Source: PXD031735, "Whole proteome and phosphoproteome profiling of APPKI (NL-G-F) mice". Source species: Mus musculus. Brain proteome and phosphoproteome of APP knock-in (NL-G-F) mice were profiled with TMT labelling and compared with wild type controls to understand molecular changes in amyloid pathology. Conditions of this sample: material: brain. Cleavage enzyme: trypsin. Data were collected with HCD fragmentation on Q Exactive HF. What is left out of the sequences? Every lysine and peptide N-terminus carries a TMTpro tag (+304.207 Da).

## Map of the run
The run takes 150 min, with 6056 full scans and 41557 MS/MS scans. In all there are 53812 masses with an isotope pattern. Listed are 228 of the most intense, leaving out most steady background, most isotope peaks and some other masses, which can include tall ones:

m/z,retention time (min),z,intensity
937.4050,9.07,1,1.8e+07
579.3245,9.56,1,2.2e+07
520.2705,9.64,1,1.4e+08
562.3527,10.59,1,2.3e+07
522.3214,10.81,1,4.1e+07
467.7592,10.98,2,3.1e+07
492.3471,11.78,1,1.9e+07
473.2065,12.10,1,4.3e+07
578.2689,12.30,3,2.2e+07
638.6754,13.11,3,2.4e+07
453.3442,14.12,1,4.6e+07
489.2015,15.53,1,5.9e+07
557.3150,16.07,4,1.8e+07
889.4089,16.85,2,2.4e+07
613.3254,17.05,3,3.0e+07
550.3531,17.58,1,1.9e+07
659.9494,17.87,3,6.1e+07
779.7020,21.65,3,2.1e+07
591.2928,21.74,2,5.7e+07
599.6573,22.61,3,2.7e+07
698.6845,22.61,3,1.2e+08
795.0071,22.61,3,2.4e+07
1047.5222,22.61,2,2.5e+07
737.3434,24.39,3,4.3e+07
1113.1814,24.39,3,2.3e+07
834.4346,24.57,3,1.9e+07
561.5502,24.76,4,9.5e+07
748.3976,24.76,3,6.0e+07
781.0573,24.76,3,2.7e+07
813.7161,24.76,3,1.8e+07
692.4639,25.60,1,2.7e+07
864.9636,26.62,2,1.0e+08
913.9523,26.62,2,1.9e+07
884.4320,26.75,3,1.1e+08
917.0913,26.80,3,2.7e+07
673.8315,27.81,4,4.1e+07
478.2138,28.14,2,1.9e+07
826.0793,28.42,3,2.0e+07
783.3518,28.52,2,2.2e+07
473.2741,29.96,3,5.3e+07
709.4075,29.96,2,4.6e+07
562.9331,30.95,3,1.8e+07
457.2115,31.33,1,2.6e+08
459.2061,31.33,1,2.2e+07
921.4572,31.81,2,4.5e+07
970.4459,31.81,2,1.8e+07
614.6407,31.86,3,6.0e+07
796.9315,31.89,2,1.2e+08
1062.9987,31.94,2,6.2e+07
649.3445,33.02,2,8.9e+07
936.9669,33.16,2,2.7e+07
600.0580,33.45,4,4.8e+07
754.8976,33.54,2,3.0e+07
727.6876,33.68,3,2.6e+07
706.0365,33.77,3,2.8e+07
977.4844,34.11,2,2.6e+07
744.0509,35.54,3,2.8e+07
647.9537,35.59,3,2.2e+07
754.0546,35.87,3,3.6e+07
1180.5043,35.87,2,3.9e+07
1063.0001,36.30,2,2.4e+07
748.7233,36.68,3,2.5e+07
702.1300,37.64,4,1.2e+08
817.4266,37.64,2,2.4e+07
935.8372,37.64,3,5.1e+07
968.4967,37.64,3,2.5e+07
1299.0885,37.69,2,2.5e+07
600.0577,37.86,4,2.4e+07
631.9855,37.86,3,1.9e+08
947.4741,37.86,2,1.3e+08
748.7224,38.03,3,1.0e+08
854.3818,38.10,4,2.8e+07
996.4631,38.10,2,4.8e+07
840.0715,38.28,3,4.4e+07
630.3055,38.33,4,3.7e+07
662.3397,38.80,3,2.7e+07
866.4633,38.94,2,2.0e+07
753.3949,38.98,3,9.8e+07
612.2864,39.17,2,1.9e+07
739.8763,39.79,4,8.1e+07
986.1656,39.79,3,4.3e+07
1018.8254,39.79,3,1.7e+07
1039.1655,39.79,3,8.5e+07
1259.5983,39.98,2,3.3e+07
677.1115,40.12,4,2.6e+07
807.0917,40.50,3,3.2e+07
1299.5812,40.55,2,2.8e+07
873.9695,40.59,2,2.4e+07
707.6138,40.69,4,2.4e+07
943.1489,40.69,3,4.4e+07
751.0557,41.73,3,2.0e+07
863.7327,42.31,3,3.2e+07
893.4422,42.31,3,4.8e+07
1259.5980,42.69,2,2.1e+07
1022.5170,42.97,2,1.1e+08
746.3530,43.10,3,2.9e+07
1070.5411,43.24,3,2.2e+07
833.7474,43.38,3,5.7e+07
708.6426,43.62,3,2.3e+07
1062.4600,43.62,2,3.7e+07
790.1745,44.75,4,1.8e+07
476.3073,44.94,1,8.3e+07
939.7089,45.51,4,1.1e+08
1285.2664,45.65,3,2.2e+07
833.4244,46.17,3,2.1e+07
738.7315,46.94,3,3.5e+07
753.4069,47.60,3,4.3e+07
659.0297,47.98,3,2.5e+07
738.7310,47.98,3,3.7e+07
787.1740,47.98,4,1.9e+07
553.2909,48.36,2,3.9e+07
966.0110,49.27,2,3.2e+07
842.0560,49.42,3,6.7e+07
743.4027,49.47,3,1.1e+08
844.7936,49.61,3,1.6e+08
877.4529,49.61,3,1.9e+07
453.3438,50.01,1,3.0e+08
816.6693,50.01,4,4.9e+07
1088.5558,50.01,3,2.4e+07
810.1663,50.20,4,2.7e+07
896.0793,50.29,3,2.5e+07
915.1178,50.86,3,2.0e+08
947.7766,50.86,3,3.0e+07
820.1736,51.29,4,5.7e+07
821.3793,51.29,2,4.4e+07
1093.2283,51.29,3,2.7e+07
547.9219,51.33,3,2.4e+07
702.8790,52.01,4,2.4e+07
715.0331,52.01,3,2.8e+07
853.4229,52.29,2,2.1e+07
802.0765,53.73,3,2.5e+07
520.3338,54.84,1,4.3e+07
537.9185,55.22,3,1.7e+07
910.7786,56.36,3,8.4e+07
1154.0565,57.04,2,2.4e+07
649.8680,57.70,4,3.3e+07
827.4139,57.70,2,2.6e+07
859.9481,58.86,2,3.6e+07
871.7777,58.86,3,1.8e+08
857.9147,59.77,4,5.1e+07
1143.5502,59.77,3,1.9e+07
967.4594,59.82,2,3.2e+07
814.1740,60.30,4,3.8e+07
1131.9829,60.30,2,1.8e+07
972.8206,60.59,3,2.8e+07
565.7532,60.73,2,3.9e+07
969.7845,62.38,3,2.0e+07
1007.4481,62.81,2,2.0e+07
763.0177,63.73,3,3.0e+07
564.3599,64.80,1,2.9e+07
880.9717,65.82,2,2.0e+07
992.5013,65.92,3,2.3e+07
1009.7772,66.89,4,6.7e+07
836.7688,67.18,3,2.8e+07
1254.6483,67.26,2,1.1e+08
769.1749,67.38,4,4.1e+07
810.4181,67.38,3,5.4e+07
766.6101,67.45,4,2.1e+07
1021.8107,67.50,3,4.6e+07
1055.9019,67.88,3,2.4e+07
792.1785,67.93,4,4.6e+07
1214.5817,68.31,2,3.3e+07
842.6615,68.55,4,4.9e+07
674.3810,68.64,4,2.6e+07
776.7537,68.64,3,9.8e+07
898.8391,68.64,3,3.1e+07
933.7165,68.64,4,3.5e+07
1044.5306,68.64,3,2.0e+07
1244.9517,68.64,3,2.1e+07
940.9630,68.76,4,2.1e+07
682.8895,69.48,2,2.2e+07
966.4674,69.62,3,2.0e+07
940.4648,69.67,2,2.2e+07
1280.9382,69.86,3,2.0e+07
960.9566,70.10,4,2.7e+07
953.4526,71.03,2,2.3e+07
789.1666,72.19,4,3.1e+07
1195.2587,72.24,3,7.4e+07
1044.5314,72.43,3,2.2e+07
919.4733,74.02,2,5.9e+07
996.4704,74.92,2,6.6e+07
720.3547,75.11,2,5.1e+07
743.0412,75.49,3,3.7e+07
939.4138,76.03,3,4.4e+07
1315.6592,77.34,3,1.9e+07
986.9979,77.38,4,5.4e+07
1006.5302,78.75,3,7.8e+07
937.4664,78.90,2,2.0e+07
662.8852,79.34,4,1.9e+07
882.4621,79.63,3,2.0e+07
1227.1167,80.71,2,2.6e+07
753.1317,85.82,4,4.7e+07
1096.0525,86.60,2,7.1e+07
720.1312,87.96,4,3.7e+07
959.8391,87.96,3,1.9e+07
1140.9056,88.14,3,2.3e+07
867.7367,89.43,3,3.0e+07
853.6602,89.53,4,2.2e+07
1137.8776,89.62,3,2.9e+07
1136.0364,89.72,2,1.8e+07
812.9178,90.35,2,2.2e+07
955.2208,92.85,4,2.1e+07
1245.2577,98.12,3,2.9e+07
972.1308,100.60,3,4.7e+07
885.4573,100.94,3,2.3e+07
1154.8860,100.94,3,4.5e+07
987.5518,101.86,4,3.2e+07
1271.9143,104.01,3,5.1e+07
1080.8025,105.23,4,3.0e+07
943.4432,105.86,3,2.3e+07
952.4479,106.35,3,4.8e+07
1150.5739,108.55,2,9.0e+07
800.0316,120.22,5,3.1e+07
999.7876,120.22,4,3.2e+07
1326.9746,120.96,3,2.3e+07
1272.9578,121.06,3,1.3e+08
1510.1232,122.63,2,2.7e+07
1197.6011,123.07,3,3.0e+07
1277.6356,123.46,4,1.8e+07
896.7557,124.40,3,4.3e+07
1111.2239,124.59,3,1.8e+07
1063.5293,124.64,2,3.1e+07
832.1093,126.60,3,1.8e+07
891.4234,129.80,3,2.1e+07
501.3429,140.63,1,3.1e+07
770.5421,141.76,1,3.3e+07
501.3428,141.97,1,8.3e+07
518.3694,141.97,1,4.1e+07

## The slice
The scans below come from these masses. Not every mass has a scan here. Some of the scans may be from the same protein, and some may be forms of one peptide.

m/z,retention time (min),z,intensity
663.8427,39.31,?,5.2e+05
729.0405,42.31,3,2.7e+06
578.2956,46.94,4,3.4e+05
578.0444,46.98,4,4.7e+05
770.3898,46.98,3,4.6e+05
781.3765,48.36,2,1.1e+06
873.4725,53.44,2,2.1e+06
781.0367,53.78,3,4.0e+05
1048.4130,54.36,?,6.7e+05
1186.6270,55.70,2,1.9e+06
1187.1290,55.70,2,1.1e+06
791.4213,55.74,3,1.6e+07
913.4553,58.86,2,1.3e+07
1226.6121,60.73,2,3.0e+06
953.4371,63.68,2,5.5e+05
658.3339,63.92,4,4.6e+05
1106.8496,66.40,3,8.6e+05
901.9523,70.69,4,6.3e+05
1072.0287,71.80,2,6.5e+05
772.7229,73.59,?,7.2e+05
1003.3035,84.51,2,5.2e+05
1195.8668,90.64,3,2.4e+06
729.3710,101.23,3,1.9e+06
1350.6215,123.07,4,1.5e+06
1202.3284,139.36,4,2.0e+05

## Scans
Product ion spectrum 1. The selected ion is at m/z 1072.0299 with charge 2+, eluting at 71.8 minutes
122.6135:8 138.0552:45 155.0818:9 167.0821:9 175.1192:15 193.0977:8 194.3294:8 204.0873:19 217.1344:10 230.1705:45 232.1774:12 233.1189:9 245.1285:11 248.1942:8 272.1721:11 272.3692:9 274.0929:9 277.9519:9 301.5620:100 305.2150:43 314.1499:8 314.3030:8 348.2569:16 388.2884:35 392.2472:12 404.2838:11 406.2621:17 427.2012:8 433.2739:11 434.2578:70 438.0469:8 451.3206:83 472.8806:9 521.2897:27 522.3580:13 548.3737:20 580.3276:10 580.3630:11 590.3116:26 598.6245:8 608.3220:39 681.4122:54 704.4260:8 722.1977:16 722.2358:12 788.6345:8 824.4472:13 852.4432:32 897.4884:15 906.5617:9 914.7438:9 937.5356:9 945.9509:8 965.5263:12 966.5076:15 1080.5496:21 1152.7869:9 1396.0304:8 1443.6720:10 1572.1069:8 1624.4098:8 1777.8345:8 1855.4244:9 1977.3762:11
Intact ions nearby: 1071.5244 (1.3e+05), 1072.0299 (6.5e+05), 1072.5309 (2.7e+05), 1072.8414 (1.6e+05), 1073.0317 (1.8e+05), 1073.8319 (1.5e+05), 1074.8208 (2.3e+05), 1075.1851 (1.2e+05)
Top hit: ESSPFINS(+79.97)TDTEK (prob. 0.98)
Labelled peaks: 451.3206 y1+; 434.2578 b1+; 681.4122 y3+; 305.2150 whole tag; 608.3220 b3+; 852.4432 b5+; 521.2897 b2+; 590.3116 b3-H2O+; 1080.5496 y7-H3PO4+; 406.2621 a1+; 966.5076 y6-H3PO4+; 897.4884 y5+; 824.4472 a5+; 965.5263 b6+; 580.3630 y2+; 580.3276 a3+; 937.5356 a6+

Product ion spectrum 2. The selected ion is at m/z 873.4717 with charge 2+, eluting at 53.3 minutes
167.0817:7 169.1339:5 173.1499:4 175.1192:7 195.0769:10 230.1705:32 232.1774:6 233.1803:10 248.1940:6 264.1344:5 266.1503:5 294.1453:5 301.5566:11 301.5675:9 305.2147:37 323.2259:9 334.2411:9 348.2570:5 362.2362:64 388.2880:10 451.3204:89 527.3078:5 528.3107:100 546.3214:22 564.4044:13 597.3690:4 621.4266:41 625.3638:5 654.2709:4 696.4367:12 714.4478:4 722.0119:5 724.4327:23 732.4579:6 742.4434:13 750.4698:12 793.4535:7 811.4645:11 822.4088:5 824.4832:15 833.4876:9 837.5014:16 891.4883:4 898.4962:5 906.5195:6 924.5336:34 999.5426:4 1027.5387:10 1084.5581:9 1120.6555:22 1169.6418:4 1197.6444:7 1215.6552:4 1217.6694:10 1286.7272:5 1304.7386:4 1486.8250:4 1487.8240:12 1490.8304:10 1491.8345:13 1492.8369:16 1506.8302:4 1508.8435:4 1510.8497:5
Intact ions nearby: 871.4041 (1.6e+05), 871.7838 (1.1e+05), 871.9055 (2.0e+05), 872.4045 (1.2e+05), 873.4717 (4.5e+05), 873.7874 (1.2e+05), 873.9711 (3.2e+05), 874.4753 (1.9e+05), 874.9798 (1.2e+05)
Top hit: GPS(+79.97)PVSSEGIK (prob. 0.99)
Labelled peaks: 528.3107 b3-H3PO4+; 451.3204 y1+; 362.2362 b1+; 621.4266 y3+; 305.2147 whole tag; 924.5336 y6+; 724.4327 b5-H3PO4+; 1120.6555 y8+; 837.5014 y5+; 824.4832 precursor-H3PO4++; 564.4044 y2+; 750.4698 y4+; 811.4645 b6-H3PO4+; 1027.5387 b8-H3PO4+; 1084.5581 b9-H3PO4+; 334.2411 a1+; 1197.6444 b10-H3PO4+; 732.4579 y4-H2O+; 906.5195 y6-H2O+; 822.4088 b5+; 625.3638 b4-H3PO4+; 898.4962 b7-H3PO4+; 1286.7272 y10-H3PO4+

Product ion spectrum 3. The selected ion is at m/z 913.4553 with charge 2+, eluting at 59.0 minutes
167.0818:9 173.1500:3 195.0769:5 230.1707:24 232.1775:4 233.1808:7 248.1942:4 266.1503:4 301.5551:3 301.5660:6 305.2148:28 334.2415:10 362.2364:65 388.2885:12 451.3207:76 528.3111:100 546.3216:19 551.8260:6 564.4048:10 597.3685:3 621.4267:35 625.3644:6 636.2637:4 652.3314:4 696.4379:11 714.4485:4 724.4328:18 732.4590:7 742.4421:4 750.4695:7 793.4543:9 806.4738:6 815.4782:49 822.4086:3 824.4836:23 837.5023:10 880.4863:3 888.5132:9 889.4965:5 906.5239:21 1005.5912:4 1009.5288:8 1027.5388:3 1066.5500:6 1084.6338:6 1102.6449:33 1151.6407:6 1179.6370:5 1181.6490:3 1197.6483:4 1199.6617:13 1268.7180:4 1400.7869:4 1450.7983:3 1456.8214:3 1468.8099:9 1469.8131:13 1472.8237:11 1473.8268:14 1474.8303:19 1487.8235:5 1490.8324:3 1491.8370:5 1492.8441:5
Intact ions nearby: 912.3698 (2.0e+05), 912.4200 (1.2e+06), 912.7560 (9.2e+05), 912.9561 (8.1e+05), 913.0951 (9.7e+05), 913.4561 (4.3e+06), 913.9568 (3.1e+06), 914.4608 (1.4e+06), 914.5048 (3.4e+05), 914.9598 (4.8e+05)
Relative to scan 2, this peptide measures about 79.97 Da heavier. Shared peaks include that scan's b1+, b5+, y1+, y2+, y3+, y4+ and y5+.
Top hit: GPS(+79.97)PVS(+79.97)SEGIK (prob. 0.95)
Labelled peaks: 528.3111 b3-H3PO4+; 451.3207 y1+; 362.2364 b1+; 621.4267 y3+; 1102.6449 y8-H3PO4+; 305.2148 whole tag; 906.5239 y6-H3PO4+; 724.4328 b5-H3PO4+; 837.5023 y5+; 334.2415 a1+; 564.4048 y2+; 750.4695 y4+; 732.4590 y4-H2O+; 625.3644 b4-H3PO4+; 551.8260 y8-H3PO4++; 1005.5912 y7-H3PO4+; 822.4086 b5+

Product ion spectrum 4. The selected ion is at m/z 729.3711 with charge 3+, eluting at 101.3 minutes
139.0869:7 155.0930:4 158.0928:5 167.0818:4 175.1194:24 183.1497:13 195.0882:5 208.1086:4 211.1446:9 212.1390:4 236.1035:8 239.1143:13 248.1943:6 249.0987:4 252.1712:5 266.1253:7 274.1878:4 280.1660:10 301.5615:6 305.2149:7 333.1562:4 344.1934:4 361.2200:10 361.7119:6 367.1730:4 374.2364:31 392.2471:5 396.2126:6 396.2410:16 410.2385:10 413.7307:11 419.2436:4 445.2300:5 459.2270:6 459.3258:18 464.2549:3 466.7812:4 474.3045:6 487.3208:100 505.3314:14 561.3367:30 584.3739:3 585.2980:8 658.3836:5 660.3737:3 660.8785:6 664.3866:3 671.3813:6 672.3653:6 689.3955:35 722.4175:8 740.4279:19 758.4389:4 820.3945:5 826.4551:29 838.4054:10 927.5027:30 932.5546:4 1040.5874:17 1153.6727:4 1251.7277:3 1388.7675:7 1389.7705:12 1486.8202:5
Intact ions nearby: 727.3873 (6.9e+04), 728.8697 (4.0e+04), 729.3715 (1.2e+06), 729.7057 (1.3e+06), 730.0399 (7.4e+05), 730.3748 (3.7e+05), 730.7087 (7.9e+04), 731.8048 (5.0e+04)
Top hit: SLPS(+79.97)S(+79.97)PLLTHQSISVR (prob. 0.80); alternatively S(+79.97)LPSS(+79.97)PLLTHQSISVR (prob. 0.15)
Labelled peaks for the leading candidate: 487.3208 b2-H2O+; 689.3955 y6+; 561.3367 y5+; 927.5027 y8+; 826.4551 y7+; 175.1194 y1+; 1040.5874 y9+; 505.3314 b2+; 183.1497 internal LP-CO; 239.1143 internal TH; 413.7307 y7++; 838.4054 b5-H3PO4+; 361.2200 y3+; 211.1446 internal LP; 266.1253 internal HQ; 305.2149 whole tag; 672.3653 y6-NH3+; 474.3045 y4+; 671.3813 y6-H2O+; 158.0928 y1-NH3+; 392.2471 b1+; 1153.6727 y10+; 344.1934 y3-NH3+; 367.1730 internal THQ; 274.1878 y2+; 584.3739 b3-H2O+; 464.2549 y8++; 660.3737 y12-H3PO4++

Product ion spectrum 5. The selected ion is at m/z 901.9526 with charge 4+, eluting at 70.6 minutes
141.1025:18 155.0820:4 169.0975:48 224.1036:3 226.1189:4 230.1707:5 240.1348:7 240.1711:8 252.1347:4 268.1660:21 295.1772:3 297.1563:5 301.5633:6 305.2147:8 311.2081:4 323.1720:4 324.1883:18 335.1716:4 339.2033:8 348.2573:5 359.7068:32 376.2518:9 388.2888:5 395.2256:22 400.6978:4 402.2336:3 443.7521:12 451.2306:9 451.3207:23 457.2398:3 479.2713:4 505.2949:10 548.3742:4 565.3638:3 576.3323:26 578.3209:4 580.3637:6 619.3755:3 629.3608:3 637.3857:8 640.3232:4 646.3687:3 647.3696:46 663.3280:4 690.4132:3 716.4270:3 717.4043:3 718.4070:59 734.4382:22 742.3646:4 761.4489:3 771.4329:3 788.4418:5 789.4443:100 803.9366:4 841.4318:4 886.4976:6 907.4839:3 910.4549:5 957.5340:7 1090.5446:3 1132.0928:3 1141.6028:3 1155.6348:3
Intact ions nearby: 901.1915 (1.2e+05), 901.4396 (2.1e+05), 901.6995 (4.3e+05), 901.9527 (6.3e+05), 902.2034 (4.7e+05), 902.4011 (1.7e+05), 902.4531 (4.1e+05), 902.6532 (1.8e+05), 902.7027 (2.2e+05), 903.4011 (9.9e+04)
Top hit: AEAAAAPAVAPGPAQPGHVS(+79.97)PTPATTS(+79.97)PGEK with an M+1 precursor (prob. 0.40); alternatively AEAAAAPAVAPGPAQPGHVSPT(+79.97)PATTS(+79.97)PGEK with an M+1 precursor (prob. 0.25); alternatively AEAAAAPAVAPGPAQPGHVSPTPATT(+79.97)S(+79.97)PGEK with an M+1 precursor (prob. 0.10); alternatively AEAAAAPAVAPGPAQPGHVSPTPAT(+79.97)TS(+79.97)PGEK with an M+1 precursor (prob. 0.05); alternatively other (prob. 0.20)
Labelled peaks for the leading candidate: 789.4443 b6+; 718.4070 b5+; 169.0975 internal AP; 647.3696 b4+; 576.3323 b3+; 451.3207 y1+; 734.4382 y4+; 268.1660 internal PAV; 141.1025 internal AP-CO; 505.2949 b2+; 376.2518 b1+; 451.2306 internal PGPAQ; 339.2033 internal APAV; 637.3857 y3+; 305.2147 whole tag; 957.5340 b8+; 240.1348 internal AAP; 580.3637 y2+; 886.4976 b7+; 348.2573 a1+; 297.1563 internal PAQ; 323.1720 internal APGP; 155.0820 internal PG; 252.1347 internal PGP; 226.1189 internal QP; 690.4132 a5+; 761.4489 a6+; 619.3755 y3-H2O+; 629.3608 b4-H2O+; 716.4270 y4-H2O+; 402.2336 y5-H3PO4++; 771.4329 b6-H2O+

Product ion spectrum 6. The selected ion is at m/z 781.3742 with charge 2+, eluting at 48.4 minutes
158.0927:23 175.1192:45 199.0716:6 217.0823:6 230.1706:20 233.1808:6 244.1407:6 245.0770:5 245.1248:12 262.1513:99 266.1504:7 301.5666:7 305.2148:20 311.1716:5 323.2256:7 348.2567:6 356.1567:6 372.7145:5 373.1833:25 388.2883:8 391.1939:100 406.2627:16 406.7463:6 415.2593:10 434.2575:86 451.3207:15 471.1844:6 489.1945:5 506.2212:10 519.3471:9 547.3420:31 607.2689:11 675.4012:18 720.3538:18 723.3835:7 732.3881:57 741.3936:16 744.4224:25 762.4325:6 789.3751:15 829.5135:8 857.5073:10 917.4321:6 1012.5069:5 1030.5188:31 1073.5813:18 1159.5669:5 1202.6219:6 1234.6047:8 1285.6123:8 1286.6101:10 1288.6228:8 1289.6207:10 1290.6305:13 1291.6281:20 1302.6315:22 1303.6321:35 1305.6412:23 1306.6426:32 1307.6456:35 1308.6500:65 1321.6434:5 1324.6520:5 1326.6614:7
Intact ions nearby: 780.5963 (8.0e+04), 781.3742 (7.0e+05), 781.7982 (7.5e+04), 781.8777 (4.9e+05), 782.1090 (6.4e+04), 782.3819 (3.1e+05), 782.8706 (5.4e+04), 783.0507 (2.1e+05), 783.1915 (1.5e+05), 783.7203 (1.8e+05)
Top hit: EIQS(+79.97)ITDESR (prob. 0.99)
Labelled peaks: 391.1939 y3+; 262.1513 y2+; 434.2575 b1+; 732.3881 precursor-H3PO4++; 175.1192 y1+; 1030.5188 y9-H3PO4+; 547.3420 b2+; 744.4224 b4-H3PO4+; 373.1833 y3-H2O+; 158.0927 y1-NH3+; 305.2148 whole tag; 1073.5813 b7-H3PO4+; 720.3538 y6+; 675.4012 b3+; 406.2627 a1+; 789.3751 y7-H3PO4+; 245.1248 y2-NH3+; 607.2689 y5+; 506.2212 y4+; 857.5073 b5-H3PO4+; 519.3471 a2+; 917.4321 y8-H3PO4+; 217.0823 internal TD; 244.1407 y2-H2O+; 1202.6219 b8-H3PO4+; 199.0716 internal TD-H2O; 489.1945 y4-NH3+; 245.0770 internal DE

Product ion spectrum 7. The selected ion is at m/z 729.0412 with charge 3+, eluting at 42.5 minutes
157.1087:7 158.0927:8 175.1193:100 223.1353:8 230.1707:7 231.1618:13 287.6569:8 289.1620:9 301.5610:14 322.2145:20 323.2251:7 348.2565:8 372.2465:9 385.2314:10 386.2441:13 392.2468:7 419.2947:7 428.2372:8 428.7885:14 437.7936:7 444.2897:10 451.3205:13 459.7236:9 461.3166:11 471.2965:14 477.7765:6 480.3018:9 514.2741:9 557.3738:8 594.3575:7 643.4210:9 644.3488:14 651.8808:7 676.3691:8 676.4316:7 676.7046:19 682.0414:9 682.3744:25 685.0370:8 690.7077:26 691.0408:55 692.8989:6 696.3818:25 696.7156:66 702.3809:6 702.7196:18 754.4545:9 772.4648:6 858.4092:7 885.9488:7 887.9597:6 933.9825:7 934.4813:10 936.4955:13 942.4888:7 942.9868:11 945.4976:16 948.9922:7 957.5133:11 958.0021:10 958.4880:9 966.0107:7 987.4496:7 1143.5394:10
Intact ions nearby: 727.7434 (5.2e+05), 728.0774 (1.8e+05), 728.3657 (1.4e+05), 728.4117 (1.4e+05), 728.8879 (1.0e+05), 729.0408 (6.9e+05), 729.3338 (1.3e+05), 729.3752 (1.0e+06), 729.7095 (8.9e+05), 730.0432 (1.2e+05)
Top hit: RLS(+79.97)QIGVENTEENRR (prob. 0.85); alternatively RLSQIGVENT(+79.97)EENRR (prob. 0.15)
Labelled peaks for the leading candidate: 175.1193 y1+; 696.3818 precursor-H3PO4+++; 322.2145 b3-H3PO4++; 471.2965 b6-H3PO4++; 386.2441 b4-H3PO4++; 231.1618 b1++; 461.3166 b1+; 459.7236 y7++; 643.4210 b3-H3PO4+; 557.3738 b2-NH3+; 223.1353 y3++; 428.2372 y3-NH3+; 158.0927 y1-NH3+; 287.6569 y4++; 157.1087 y1-H2O+; 692.8989 b10-H3PO4++

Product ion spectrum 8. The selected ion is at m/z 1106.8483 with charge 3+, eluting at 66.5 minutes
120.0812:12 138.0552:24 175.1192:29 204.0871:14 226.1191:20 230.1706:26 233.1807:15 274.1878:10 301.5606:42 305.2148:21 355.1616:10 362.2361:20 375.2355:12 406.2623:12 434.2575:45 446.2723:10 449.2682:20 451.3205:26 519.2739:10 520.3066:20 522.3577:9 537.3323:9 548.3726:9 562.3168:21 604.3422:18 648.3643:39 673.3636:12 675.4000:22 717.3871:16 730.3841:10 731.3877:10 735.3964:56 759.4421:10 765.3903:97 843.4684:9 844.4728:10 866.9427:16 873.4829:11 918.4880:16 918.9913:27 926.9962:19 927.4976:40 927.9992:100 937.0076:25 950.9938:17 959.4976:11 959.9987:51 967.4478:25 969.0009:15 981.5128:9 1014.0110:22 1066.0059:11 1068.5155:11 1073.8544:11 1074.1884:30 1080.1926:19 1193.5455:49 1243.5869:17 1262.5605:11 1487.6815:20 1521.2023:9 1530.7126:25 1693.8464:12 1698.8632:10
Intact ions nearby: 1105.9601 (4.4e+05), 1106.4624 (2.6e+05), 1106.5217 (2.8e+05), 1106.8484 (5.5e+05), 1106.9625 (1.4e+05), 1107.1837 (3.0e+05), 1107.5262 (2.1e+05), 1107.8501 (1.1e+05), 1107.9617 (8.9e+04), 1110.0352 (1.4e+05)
Top hit: GSAQSPQETGEISRPQS(+79.97)PESDRDIFGAS with an M+1 precursor (prob. 0.90)
Labelled peaks: 765.3903 y7+; 735.3964 b5+; 1193.5455 y11+; 648.3643 b4+; 1074.1884 precursor-H3PO4+++ isotope; 967.4478 y9+; 1014.0110 b17-H3PO4++; 305.2148 whole tag; 362.2361 b1+; 520.3066 b3+; 449.2682 b2+; 1487.6815 y14-H3PO4+; 866.9427 b14++; 717.3871 b5-H2O+; 120.0812 imm(F); 1262.5605 y12-H3PO4+; 1073.8544 precursor-H3PO4+++; 1066.0059 y20-H3PO4++; 355.1616 internal PQE

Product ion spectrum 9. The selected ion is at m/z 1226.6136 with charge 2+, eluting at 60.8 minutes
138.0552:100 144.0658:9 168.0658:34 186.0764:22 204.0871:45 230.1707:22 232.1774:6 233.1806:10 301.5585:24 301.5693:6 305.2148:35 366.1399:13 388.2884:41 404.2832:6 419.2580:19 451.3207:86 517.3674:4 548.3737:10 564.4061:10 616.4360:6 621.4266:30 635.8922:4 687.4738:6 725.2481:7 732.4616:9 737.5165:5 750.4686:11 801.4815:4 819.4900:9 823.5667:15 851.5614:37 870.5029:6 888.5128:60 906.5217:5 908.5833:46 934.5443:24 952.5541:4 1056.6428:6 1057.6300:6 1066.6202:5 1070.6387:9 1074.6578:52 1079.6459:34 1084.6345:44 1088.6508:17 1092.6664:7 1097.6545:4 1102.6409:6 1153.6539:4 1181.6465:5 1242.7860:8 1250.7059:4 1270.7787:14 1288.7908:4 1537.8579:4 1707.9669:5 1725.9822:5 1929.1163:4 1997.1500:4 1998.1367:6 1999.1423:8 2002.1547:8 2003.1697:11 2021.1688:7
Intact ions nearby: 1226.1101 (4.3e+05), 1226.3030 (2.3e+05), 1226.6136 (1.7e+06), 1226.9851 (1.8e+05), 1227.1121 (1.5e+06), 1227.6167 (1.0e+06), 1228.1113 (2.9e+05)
Compared with scan 3, this peptide measures about 626.32 Da heavier. Shared peaks include scan 3's y1+, y2+, y3+ and y4+.
Top hit: NKGPS(+79.97)PVS(+79.97)S(+79.97)EGIK (prob. 0.60); alternatively other (prob. 0.40)
Labelled peaks: 451.3207 y1+; 1074.6578 b5-H3PO4+; 908.5833 b3+; 851.5614 b2+; 305.2148 whole tag; 621.4266 y3+; 419.2580 b1+; 823.5667 a2+; 1270.7787 b7-H3PO4+; 750.4686 y4+; 564.4061 y2+; 732.4616 y4-H2O+; 819.4900 y5-H3PO4+; 635.8922 b7-H3PO4++

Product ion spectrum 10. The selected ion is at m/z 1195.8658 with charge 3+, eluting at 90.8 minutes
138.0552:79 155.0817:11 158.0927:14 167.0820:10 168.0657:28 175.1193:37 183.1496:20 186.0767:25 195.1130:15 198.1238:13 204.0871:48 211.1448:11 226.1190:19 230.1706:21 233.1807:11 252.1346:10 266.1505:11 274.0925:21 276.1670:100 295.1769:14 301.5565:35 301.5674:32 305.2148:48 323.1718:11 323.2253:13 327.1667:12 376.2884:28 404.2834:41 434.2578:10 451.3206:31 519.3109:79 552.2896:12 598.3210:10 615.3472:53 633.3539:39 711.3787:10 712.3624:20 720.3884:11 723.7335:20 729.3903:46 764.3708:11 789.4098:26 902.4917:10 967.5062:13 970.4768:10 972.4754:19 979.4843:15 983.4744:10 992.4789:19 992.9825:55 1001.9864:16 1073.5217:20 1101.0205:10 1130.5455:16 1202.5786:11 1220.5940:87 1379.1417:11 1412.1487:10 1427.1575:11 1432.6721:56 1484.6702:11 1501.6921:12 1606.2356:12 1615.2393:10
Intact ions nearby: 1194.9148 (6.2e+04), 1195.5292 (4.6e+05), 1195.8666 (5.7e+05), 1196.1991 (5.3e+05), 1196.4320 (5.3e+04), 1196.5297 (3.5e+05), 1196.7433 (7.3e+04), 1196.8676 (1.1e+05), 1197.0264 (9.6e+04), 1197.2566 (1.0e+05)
Top hit: VDNSS(+79.97)LTGESEPQTRS(+79.97)PDFTNENPLETR with an M+1 precursor (prob. 0.65); alternatively VDNSSLT(+79.97)GESEPQTRS(+79.97)PDFTNENPLETR with an M+1 precursor (prob. 0.20); alternatively VDNSSLTGES(+79.97)EPQTRS(+79.97)PDFTNENPLETR with an M+1 precursor (prob. 0.05)
Labelled peaks for the leading candidate: 276.1670 y2+; 1220.5940 y10+; 519.3109 b2+; 1432.6721 y12+; 992.9825 y17-H3PO4++ isotope; 615.3472 y5+; 305.2148 whole tag; 729.3903 y6+; 404.2834 b1+; 633.3539 b3+; 175.1193 y1+; 376.2884 a1+; 789.4098 b5-H3PO4+; 183.1496 internal PL-CO; 1073.5217 y9+; 712.3624 y6-NH3+; 226.1190 internal PQ; 992.4789 y17-H3PO4++; 972.4754 y8+; 158.0927 y1-NH3+; 198.1238 internal PQ-CO; 327.1667 internal PQT; 1501.6921 y13-H3PO4+; 1606.2356 b26-H3PO4++; 211.1448 internal PL; 1202.5786 y10-H2O+; 720.3884 b4+; 902.4917 b6-H3PO4+; 598.3210 y5-NH3+; 711.3787 y6-H2O+

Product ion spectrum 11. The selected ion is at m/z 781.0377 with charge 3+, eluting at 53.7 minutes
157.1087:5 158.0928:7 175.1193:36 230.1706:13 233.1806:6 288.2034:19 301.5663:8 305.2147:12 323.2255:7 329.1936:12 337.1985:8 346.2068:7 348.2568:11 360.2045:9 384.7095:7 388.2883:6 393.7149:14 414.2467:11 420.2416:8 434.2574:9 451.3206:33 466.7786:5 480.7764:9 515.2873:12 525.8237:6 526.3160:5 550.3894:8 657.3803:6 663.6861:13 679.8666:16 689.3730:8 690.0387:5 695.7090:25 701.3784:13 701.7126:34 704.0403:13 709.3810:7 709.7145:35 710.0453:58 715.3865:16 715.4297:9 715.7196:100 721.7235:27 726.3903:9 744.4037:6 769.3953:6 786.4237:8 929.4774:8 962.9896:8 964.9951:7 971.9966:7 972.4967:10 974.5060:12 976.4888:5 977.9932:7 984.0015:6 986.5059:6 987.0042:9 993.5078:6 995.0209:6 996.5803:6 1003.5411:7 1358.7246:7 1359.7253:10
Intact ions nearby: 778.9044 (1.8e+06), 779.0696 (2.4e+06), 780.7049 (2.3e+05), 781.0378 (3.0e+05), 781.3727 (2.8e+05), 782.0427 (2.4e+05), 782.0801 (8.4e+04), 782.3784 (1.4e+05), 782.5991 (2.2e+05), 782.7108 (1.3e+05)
Top hit: EREIQS(+79.97)ITDESRGS(+79.97)IR with an M+1 precursor (prob. 0.65); alternatively EREIQS(+79.97)ITDES(+79.97)RGSIR with an M+1 precursor (prob. 0.20); alternatively other (prob. 0.15)
Labelled peaks for the leading candidate: 175.1193 y1+; 288.2034 y2+; 679.8666 b9-H3PO4++; 393.7149 y7-H3PO4++; 305.2147 whole tag; 515.2873 b6-H3PO4++; 329.1936 y6-H3PO4++; 414.2467 y4-H3PO4+; 1359.7253 b9-H3PO4+ isotope; 480.7764 b5++; 434.2574 b1+; 360.2045 b3++; 786.4237 y7-H3PO4+; 1358.7246 b9-H3PO4+; 158.0928 y1-NH3+; 657.3803 y6-H3PO4+; 157.1087 y1-H2O+

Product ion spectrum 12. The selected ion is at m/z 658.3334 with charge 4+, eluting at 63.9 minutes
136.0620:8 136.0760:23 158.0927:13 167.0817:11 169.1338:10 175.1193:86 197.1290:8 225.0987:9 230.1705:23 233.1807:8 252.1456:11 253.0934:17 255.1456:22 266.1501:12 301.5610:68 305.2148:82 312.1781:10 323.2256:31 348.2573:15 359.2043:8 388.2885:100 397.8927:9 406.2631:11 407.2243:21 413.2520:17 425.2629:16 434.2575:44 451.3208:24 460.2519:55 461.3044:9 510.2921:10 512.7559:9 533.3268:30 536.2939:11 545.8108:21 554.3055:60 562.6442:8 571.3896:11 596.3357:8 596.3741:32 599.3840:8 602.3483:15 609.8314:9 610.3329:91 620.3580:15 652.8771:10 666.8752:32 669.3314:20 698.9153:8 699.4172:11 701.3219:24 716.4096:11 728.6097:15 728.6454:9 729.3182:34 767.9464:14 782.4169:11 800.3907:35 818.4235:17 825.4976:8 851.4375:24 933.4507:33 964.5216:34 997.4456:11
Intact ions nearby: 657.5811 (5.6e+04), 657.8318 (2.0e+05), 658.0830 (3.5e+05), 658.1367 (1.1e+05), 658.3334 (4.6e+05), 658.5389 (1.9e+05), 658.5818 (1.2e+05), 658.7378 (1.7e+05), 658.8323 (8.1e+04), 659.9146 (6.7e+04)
Top hit: EVSM(+15.99)DDHKLS(+79.97)LDELHR with an M+2 precursor (prob. 0.99)
Labelled peaks: 175.1193 y1+; 305.2148 whole tag; 554.3055 y4+; 434.2575 b1+; 964.5216 y8-H3PO4+; 933.4507 b6-CH4SO+; 533.3268 b2+; 851.4375 y7-H3PO4+; 669.3314 y5+; 818.4235 b5-CH4SO+; 425.2629 y3+; 620.3580 b3+; 602.3483 b3-H2O+; 158.0927 y1-NH3+; 406.2631 a1+; 536.2939 y4-H2O+; 782.4169 y6+; 997.4456 b6+; 699.4172 y9-H3PO4++ isotope; 312.1781 y2+; 698.9153 y9-H3PO4++

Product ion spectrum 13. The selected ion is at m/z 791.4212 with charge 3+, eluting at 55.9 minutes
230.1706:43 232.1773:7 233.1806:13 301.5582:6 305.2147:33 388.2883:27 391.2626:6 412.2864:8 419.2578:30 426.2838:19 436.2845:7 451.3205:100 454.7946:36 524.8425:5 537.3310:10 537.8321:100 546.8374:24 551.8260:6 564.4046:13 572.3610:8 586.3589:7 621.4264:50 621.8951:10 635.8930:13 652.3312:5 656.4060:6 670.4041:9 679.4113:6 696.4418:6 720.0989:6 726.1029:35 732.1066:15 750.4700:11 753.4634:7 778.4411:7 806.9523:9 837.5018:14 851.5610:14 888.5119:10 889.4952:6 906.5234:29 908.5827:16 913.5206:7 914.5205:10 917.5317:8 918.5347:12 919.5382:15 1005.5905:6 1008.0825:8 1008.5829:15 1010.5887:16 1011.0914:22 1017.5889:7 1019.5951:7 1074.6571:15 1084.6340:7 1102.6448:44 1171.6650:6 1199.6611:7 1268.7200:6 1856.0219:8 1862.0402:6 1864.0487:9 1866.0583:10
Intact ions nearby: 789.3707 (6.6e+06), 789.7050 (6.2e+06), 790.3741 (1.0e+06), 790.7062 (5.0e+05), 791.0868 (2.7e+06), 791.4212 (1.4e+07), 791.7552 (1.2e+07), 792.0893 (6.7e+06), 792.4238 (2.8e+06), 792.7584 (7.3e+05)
Against scan 3, this peptide measures about 546.35 Da heavier. The peaks in common include scan 3's y1+, y2+, y3+, y4+ and y5+. Moved by the same mass: scan 3's b1+ to 908.5827 (b3+ here).
Top hit: NKGPS(+79.97)PVS(+79.97)SEGIK (prob. 0.90); alternatively NKGPS(+79.97)PVSS(+79.97)EGIK (prob. 0.10)
Labelled peaks for the leading candidate: 451.3205 y1+; 537.8321 b5-H3PO4++; 621.4264 y3+; 1102.6448 y8-H3PO4+; 454.7946 b3++; 305.2147 whole tag; 419.2578 b1+; 906.5234 y6-H3PO4+; 426.2838 b2++; 908.5827 b3+; 1074.6571 b5-H3PO4+; 837.5018 y5+; 851.5610 b2+; 635.8930 b7-H3PO4++; 564.4046 y2+; 750.4700 y4+; 1856.0219 y12-H3PO4+; 586.3589 b6-H3PO4++; 551.8260 y8-H3PO4++; 1005.5905 y7-H3PO4+; 391.2626 a1+

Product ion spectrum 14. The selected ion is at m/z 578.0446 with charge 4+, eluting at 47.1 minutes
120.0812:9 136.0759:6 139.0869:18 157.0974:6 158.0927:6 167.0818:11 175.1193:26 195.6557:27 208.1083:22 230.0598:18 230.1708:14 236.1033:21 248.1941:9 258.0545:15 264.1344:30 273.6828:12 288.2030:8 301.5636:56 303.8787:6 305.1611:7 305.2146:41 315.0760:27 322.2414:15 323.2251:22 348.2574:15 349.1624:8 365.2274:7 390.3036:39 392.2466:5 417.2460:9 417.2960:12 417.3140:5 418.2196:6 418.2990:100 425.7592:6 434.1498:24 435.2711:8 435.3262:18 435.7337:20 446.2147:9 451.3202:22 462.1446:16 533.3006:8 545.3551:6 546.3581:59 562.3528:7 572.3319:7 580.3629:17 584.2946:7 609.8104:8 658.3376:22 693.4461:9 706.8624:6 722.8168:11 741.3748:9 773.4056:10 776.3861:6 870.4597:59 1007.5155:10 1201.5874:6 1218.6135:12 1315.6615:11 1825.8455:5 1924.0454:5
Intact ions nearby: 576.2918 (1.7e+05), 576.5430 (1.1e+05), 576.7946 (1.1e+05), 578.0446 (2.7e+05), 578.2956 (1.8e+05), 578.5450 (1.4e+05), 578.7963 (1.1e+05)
Top hit: IQPSS(+79.97)PPPNHPSNHLFR (prob. 0.95)
Labelled peaks: 418.2990 b1+; 546.3581 b2+; 870.4597 y7+; 305.2146 whole tag; 390.3036 a1+; 175.1193 y1+; 658.3376 y11++; 435.7337 y7++; 1218.6135 y10+; 1315.6615 y11+; 1007.5155 y8+; 773.4056 y6+; 446.2147 internal PPNH; 741.3748 y13-H3PO4++; 120.0812 imm(F); 349.1624 internal PNH; 435.2711 y3+; 609.8104 y10++; 305.1611 y2-NH3+; 572.3319 y4+; 706.8624 y12++; 1201.5874 y10-NH3+; 158.0927 y1-NH3+

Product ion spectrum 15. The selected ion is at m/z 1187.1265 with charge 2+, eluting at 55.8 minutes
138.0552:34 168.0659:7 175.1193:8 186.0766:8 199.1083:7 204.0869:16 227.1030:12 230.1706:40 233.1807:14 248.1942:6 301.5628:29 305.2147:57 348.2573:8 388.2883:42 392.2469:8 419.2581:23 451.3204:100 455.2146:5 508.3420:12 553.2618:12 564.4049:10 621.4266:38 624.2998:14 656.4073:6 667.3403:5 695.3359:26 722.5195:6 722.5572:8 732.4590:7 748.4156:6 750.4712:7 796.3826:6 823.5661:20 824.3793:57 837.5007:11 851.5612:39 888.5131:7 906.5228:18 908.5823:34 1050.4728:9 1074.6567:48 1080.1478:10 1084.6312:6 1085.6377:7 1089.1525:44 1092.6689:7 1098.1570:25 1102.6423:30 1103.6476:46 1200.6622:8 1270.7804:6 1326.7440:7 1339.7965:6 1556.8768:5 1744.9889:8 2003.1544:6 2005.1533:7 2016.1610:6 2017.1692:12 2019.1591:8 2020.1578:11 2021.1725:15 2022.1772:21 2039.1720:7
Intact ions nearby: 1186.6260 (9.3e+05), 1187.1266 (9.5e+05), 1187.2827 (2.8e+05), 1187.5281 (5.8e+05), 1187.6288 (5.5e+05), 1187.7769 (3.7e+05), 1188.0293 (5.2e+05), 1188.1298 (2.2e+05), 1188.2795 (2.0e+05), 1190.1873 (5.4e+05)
Top hit: NKGPS(+79.97)PVS(+79.97)SEGIK with an M+1 precursor (prob. 0.95); alternatively NKGPS(+79.97)PVSS(+79.97)EGIK with an M+1 precursor (prob. 0.05)
Labelled peaks for the leading candidate: 451.3204 y1+; 305.2147 whole tag; 1074.6567 b5-H3PO4+; 1103.6476 y8-H3PO4+ isotope; 851.5612 b2+; 621.4266 y3+; 908.5823 b3+; 1102.6423 y8-H3PO4+; 419.2581 b1+; 823.5661 a2+; 906.5228 y6-H3PO4+; 837.5007 y5+; 564.4049 y2+; 732.4590 y4-H2O+; 750.4712 y4+; 1270.7804 b7-H3PO4+

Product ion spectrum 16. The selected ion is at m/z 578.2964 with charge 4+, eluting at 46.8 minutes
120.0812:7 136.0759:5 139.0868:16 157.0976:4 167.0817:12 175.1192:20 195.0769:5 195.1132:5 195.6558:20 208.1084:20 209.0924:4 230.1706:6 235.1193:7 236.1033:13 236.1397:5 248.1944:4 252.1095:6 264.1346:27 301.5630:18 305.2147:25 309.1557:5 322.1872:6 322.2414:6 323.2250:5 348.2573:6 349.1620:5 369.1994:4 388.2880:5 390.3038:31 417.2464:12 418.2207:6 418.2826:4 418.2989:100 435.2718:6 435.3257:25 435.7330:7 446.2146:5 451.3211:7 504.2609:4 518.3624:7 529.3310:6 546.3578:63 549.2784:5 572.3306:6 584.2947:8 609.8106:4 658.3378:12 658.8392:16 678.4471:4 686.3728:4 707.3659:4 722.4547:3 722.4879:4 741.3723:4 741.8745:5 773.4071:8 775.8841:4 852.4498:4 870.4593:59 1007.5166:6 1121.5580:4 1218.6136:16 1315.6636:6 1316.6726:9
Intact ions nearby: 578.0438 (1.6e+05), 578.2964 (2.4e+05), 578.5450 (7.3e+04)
Top hit: IQPSS(+79.97)PPPNHPSNHLFR with an M+1 precursor (prob. 0.95)
Labelled peaks: 418.2989 b1+; 546.3578 b2+; 870.4593 y7+; 390.3038 a1+; 305.2147 whole tag; 175.1192 y1+; 1218.6136 y10+; 658.8392 y11++ isotope; 658.3378 y11++; 1316.6726 y11+ isotope; 773.4071 y6+; 235.1193 internal HP; 435.7330 y7++; 518.3624 a2+; 120.0812 imm(F); 1315.6636 y11+; 435.2718 y3+; 529.3310 b2-NH3+; 322.1872 y2+; 572.3306 y4+; 1007.5166 y8+; 252.1095 internal NH; 309.1557 internal PPN; 446.2146 internal PPNH; 349.1620 internal PNH; 741.8745 y13-H3PO4++ isotope; 549.2784 internal PSNHL; 195.1132 internal PP; 504.2609 y8++; 1121.5580 y9+; 609.8106 y10++; 852.4498 y7-H2O+; 741.3723 y13-H3PO4++; 686.3728 y5+

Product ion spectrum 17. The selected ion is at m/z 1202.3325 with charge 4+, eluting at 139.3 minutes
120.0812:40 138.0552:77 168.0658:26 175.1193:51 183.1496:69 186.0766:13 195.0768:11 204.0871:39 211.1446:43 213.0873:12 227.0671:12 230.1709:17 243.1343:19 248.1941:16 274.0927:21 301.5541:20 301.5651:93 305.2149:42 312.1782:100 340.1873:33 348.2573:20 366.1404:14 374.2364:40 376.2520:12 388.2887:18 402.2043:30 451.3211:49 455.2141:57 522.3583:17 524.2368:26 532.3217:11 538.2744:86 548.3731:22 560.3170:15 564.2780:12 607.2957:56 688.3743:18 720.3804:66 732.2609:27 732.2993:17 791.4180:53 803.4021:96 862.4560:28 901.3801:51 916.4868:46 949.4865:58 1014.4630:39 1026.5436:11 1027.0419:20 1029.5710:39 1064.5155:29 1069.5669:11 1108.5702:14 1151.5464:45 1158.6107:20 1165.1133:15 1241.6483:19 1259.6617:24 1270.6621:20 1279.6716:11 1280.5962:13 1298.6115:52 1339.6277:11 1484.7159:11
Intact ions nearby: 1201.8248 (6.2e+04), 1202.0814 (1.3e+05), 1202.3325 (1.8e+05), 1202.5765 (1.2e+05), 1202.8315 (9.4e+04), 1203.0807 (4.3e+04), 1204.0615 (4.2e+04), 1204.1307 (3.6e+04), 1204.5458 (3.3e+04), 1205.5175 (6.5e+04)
Top hit: S(+79.97)WQDLIETPLTSSGLHYLQTLPLEDSVFSDSAAIS(+79.97)PEHR with an M+2 precursor (prob. 0.99)
Labelled peaks: 312.1782 y2+; 803.4021 b4-H3PO4+; 538.2744 y4+; 183.1496 internal PL-CO; 720.3804 y6-H3PO4+; 949.4865 y9-H3PO4+; 455.2141 internal PLED; 607.2957 y5-H3PO4+; 791.4180 y7-H3PO4+; 1298.6115 y12-H3PO4+; 175.1193 y1+; 901.3801 b4+; 916.4868 b5-H3PO4+; 1151.5464 y11-H3PO4+; 211.1446 internal PL; 305.2149 whole tag; 120.0812 imm(F); 1014.4630 b5+; 1029.5710 b6-H3PO4+; 340.1873 internal PLE; 1064.5155 y10-H3PO4+; 862.4560 y8-H3PO4+; 524.2368 y9++; 1259.6617 b8-H3PO4+; 1027.0419 b16-H3PO4++ isotope; 1158.6107 b7-H3PO4+; 243.1343 internal IE; 688.3743 b3-H3PO4+; 560.3170 b2-H3PO4+; 1484.7159 y14-H3PO4+; 1026.5436 b16-H3PO4++; 1339.6277 b8-H2O+

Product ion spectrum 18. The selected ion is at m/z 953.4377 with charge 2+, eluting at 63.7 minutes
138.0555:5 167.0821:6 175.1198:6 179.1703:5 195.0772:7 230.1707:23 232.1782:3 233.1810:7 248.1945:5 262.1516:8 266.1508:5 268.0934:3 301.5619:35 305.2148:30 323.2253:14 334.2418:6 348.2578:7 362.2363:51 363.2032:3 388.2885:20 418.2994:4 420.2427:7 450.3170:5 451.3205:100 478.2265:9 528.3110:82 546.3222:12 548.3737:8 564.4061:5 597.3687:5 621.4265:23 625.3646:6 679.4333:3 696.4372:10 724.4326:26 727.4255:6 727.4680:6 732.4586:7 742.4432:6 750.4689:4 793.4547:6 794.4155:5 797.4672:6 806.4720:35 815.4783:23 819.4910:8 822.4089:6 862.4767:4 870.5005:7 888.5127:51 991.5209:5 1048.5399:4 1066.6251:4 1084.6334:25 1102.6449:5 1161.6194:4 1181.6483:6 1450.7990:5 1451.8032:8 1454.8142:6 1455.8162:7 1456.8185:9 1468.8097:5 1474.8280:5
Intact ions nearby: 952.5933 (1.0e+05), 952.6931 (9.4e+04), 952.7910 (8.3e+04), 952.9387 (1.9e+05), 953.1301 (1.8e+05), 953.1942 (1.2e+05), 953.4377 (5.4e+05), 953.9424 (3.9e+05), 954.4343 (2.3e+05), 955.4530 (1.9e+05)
Compared with scan 3, the neutral mass is about 79.96 Da heavier. The peaks in common include scan 3's b1+, b5+, y1+, y2+, y3+ and y4+.
Top hit: GPS(+79.97)PVS(+79.97)S(+79.97)EGIK (prob. 0.80); alternatively other (prob. 0.20)
Labelled peaks: 451.3205 y1+; 528.3110 b3-H3PO4+; 362.2363 b1+; 305.2148 whole tag; 724.4326 b5-H3PO4+; 621.4265 y3+; 819.4910 y5-H3PO4+; 732.4586 y4-H2O+; 625.3646 b4-H3PO4+; 822.4089 b5+; 334.2418 a1+; 794.4155 a5+; 564.4061 y2+; 750.4689 y4+

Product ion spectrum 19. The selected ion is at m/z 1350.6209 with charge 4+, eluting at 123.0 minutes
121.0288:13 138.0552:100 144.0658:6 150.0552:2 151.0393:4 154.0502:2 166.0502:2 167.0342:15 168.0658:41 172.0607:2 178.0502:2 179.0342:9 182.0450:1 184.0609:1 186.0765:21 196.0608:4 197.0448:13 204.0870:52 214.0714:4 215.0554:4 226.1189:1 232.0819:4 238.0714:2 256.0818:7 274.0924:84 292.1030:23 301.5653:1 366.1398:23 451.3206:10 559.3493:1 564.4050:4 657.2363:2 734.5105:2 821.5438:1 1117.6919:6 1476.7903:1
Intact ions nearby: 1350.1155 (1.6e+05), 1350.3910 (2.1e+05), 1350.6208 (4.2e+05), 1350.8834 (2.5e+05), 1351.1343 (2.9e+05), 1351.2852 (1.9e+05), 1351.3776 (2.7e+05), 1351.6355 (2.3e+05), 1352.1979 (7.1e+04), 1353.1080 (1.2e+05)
Top hit: unassigned

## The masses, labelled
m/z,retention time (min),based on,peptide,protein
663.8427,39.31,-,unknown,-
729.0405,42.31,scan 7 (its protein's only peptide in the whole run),RLS(+79.97)QIGVENTEENRR (site uncertain),Aldoc (rests on one peptide)
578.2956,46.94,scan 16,IQPSS(+79.97)PPPNHPSNHLFR with an M+1 precursor,Sik3
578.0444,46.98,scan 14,IQPSS(+79.97)PPPNHPSNHLFR,Sik3
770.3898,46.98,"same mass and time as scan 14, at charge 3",IQPSS(+79.97)PPPNHPSNHLFR,Sik3
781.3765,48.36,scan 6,EIQS(+79.97)ITDESR,Slc12a5
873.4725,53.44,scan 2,GPS(+79.97)PVSSEGIK,Slc12a5
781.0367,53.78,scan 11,EREIQS(+79.97)ITDESRGS(+79.97)IR with an M+1 precursor (site uncertain),Slc12a5
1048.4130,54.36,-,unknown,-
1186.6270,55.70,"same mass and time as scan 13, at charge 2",NKGPS(+79.97)PVS(+79.97)SEGIK (site uncertain),Slc12a5
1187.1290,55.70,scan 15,NKGPS(+79.97)PVS(+79.97)SEGIK with an M+1 precursor (site uncertain),Slc12a5
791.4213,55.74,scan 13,NKGPS(+79.97)PVS(+79.97)SEGIK (site uncertain),Slc12a5
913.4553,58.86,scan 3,GPS(+79.97)PVS(+79.97)SEGIK,Slc12a5
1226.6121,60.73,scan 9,NKGPS(+79.97)PVS(+79.97)S(+79.97)EGIK (uncertain),"Slc12a5, if the peptide is right"
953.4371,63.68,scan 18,GPS(+79.97)PVS(+79.97)S(+79.97)EGIK (uncertain),"Slc12a5, if the peptide is right"
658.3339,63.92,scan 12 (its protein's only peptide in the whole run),EVSM(+15.99)DDHKLS(+79.97)LDELHR with an M+2 precursor,Atp1a1 (rests on one peptide)
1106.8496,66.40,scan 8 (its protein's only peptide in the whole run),GSAQSPQETGEISRPQS(+79.97)PESDRDIFGAS with an M+1 precursor,Kcnh1 (rests on one peptide)
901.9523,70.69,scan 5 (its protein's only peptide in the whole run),AEAAAAPAVAPGPAQPGHVS(+79.97)PTPATTS(+79.97)PGEK with an M+1 precursor (site uncertain),Numbl (rests on one peptide)
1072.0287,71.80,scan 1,ESSPFINS(+79.97)TDTEK,Slc12a5
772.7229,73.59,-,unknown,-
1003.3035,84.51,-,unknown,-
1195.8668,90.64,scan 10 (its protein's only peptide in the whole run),VDNSS(+79.97)LTGESEPQTRS(+79.97)PDFTNENPLETR with an M+1 precursor (site uncertain),Atp1a1 (rests on one peptide)
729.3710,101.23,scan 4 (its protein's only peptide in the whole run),SLPS(+79.97)S(+79.97)PLLTHQSISVR (site uncertain),Tanc2 (rests on one peptide)
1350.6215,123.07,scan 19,unknown,-
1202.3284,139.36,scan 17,S(+79.97)WQDLIETPLTSSGLHYLQTLPLEDSVFSDSAAIS(+79.97)PEHR with an M+2 precursor,Cnksr2

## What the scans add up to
- Scans 1, 2, 3, 6, 11, 13 and 15: 5 peptides of Solute carrier family 12 member 5 (Slc12a5, Q91V14). These scans cover residues 47-59, 950-965 and 1040-1052 of its 1138 residues. Scans 9 and 18 may belong here too.
- Scans 10 and 12: 2 peptides of Sodium/potassium-transporting ATPase subunit alpha-1 (Atp1a1, Q8VDN2). These scans cover residues 38-53 and 213-240 of its 1023 residues.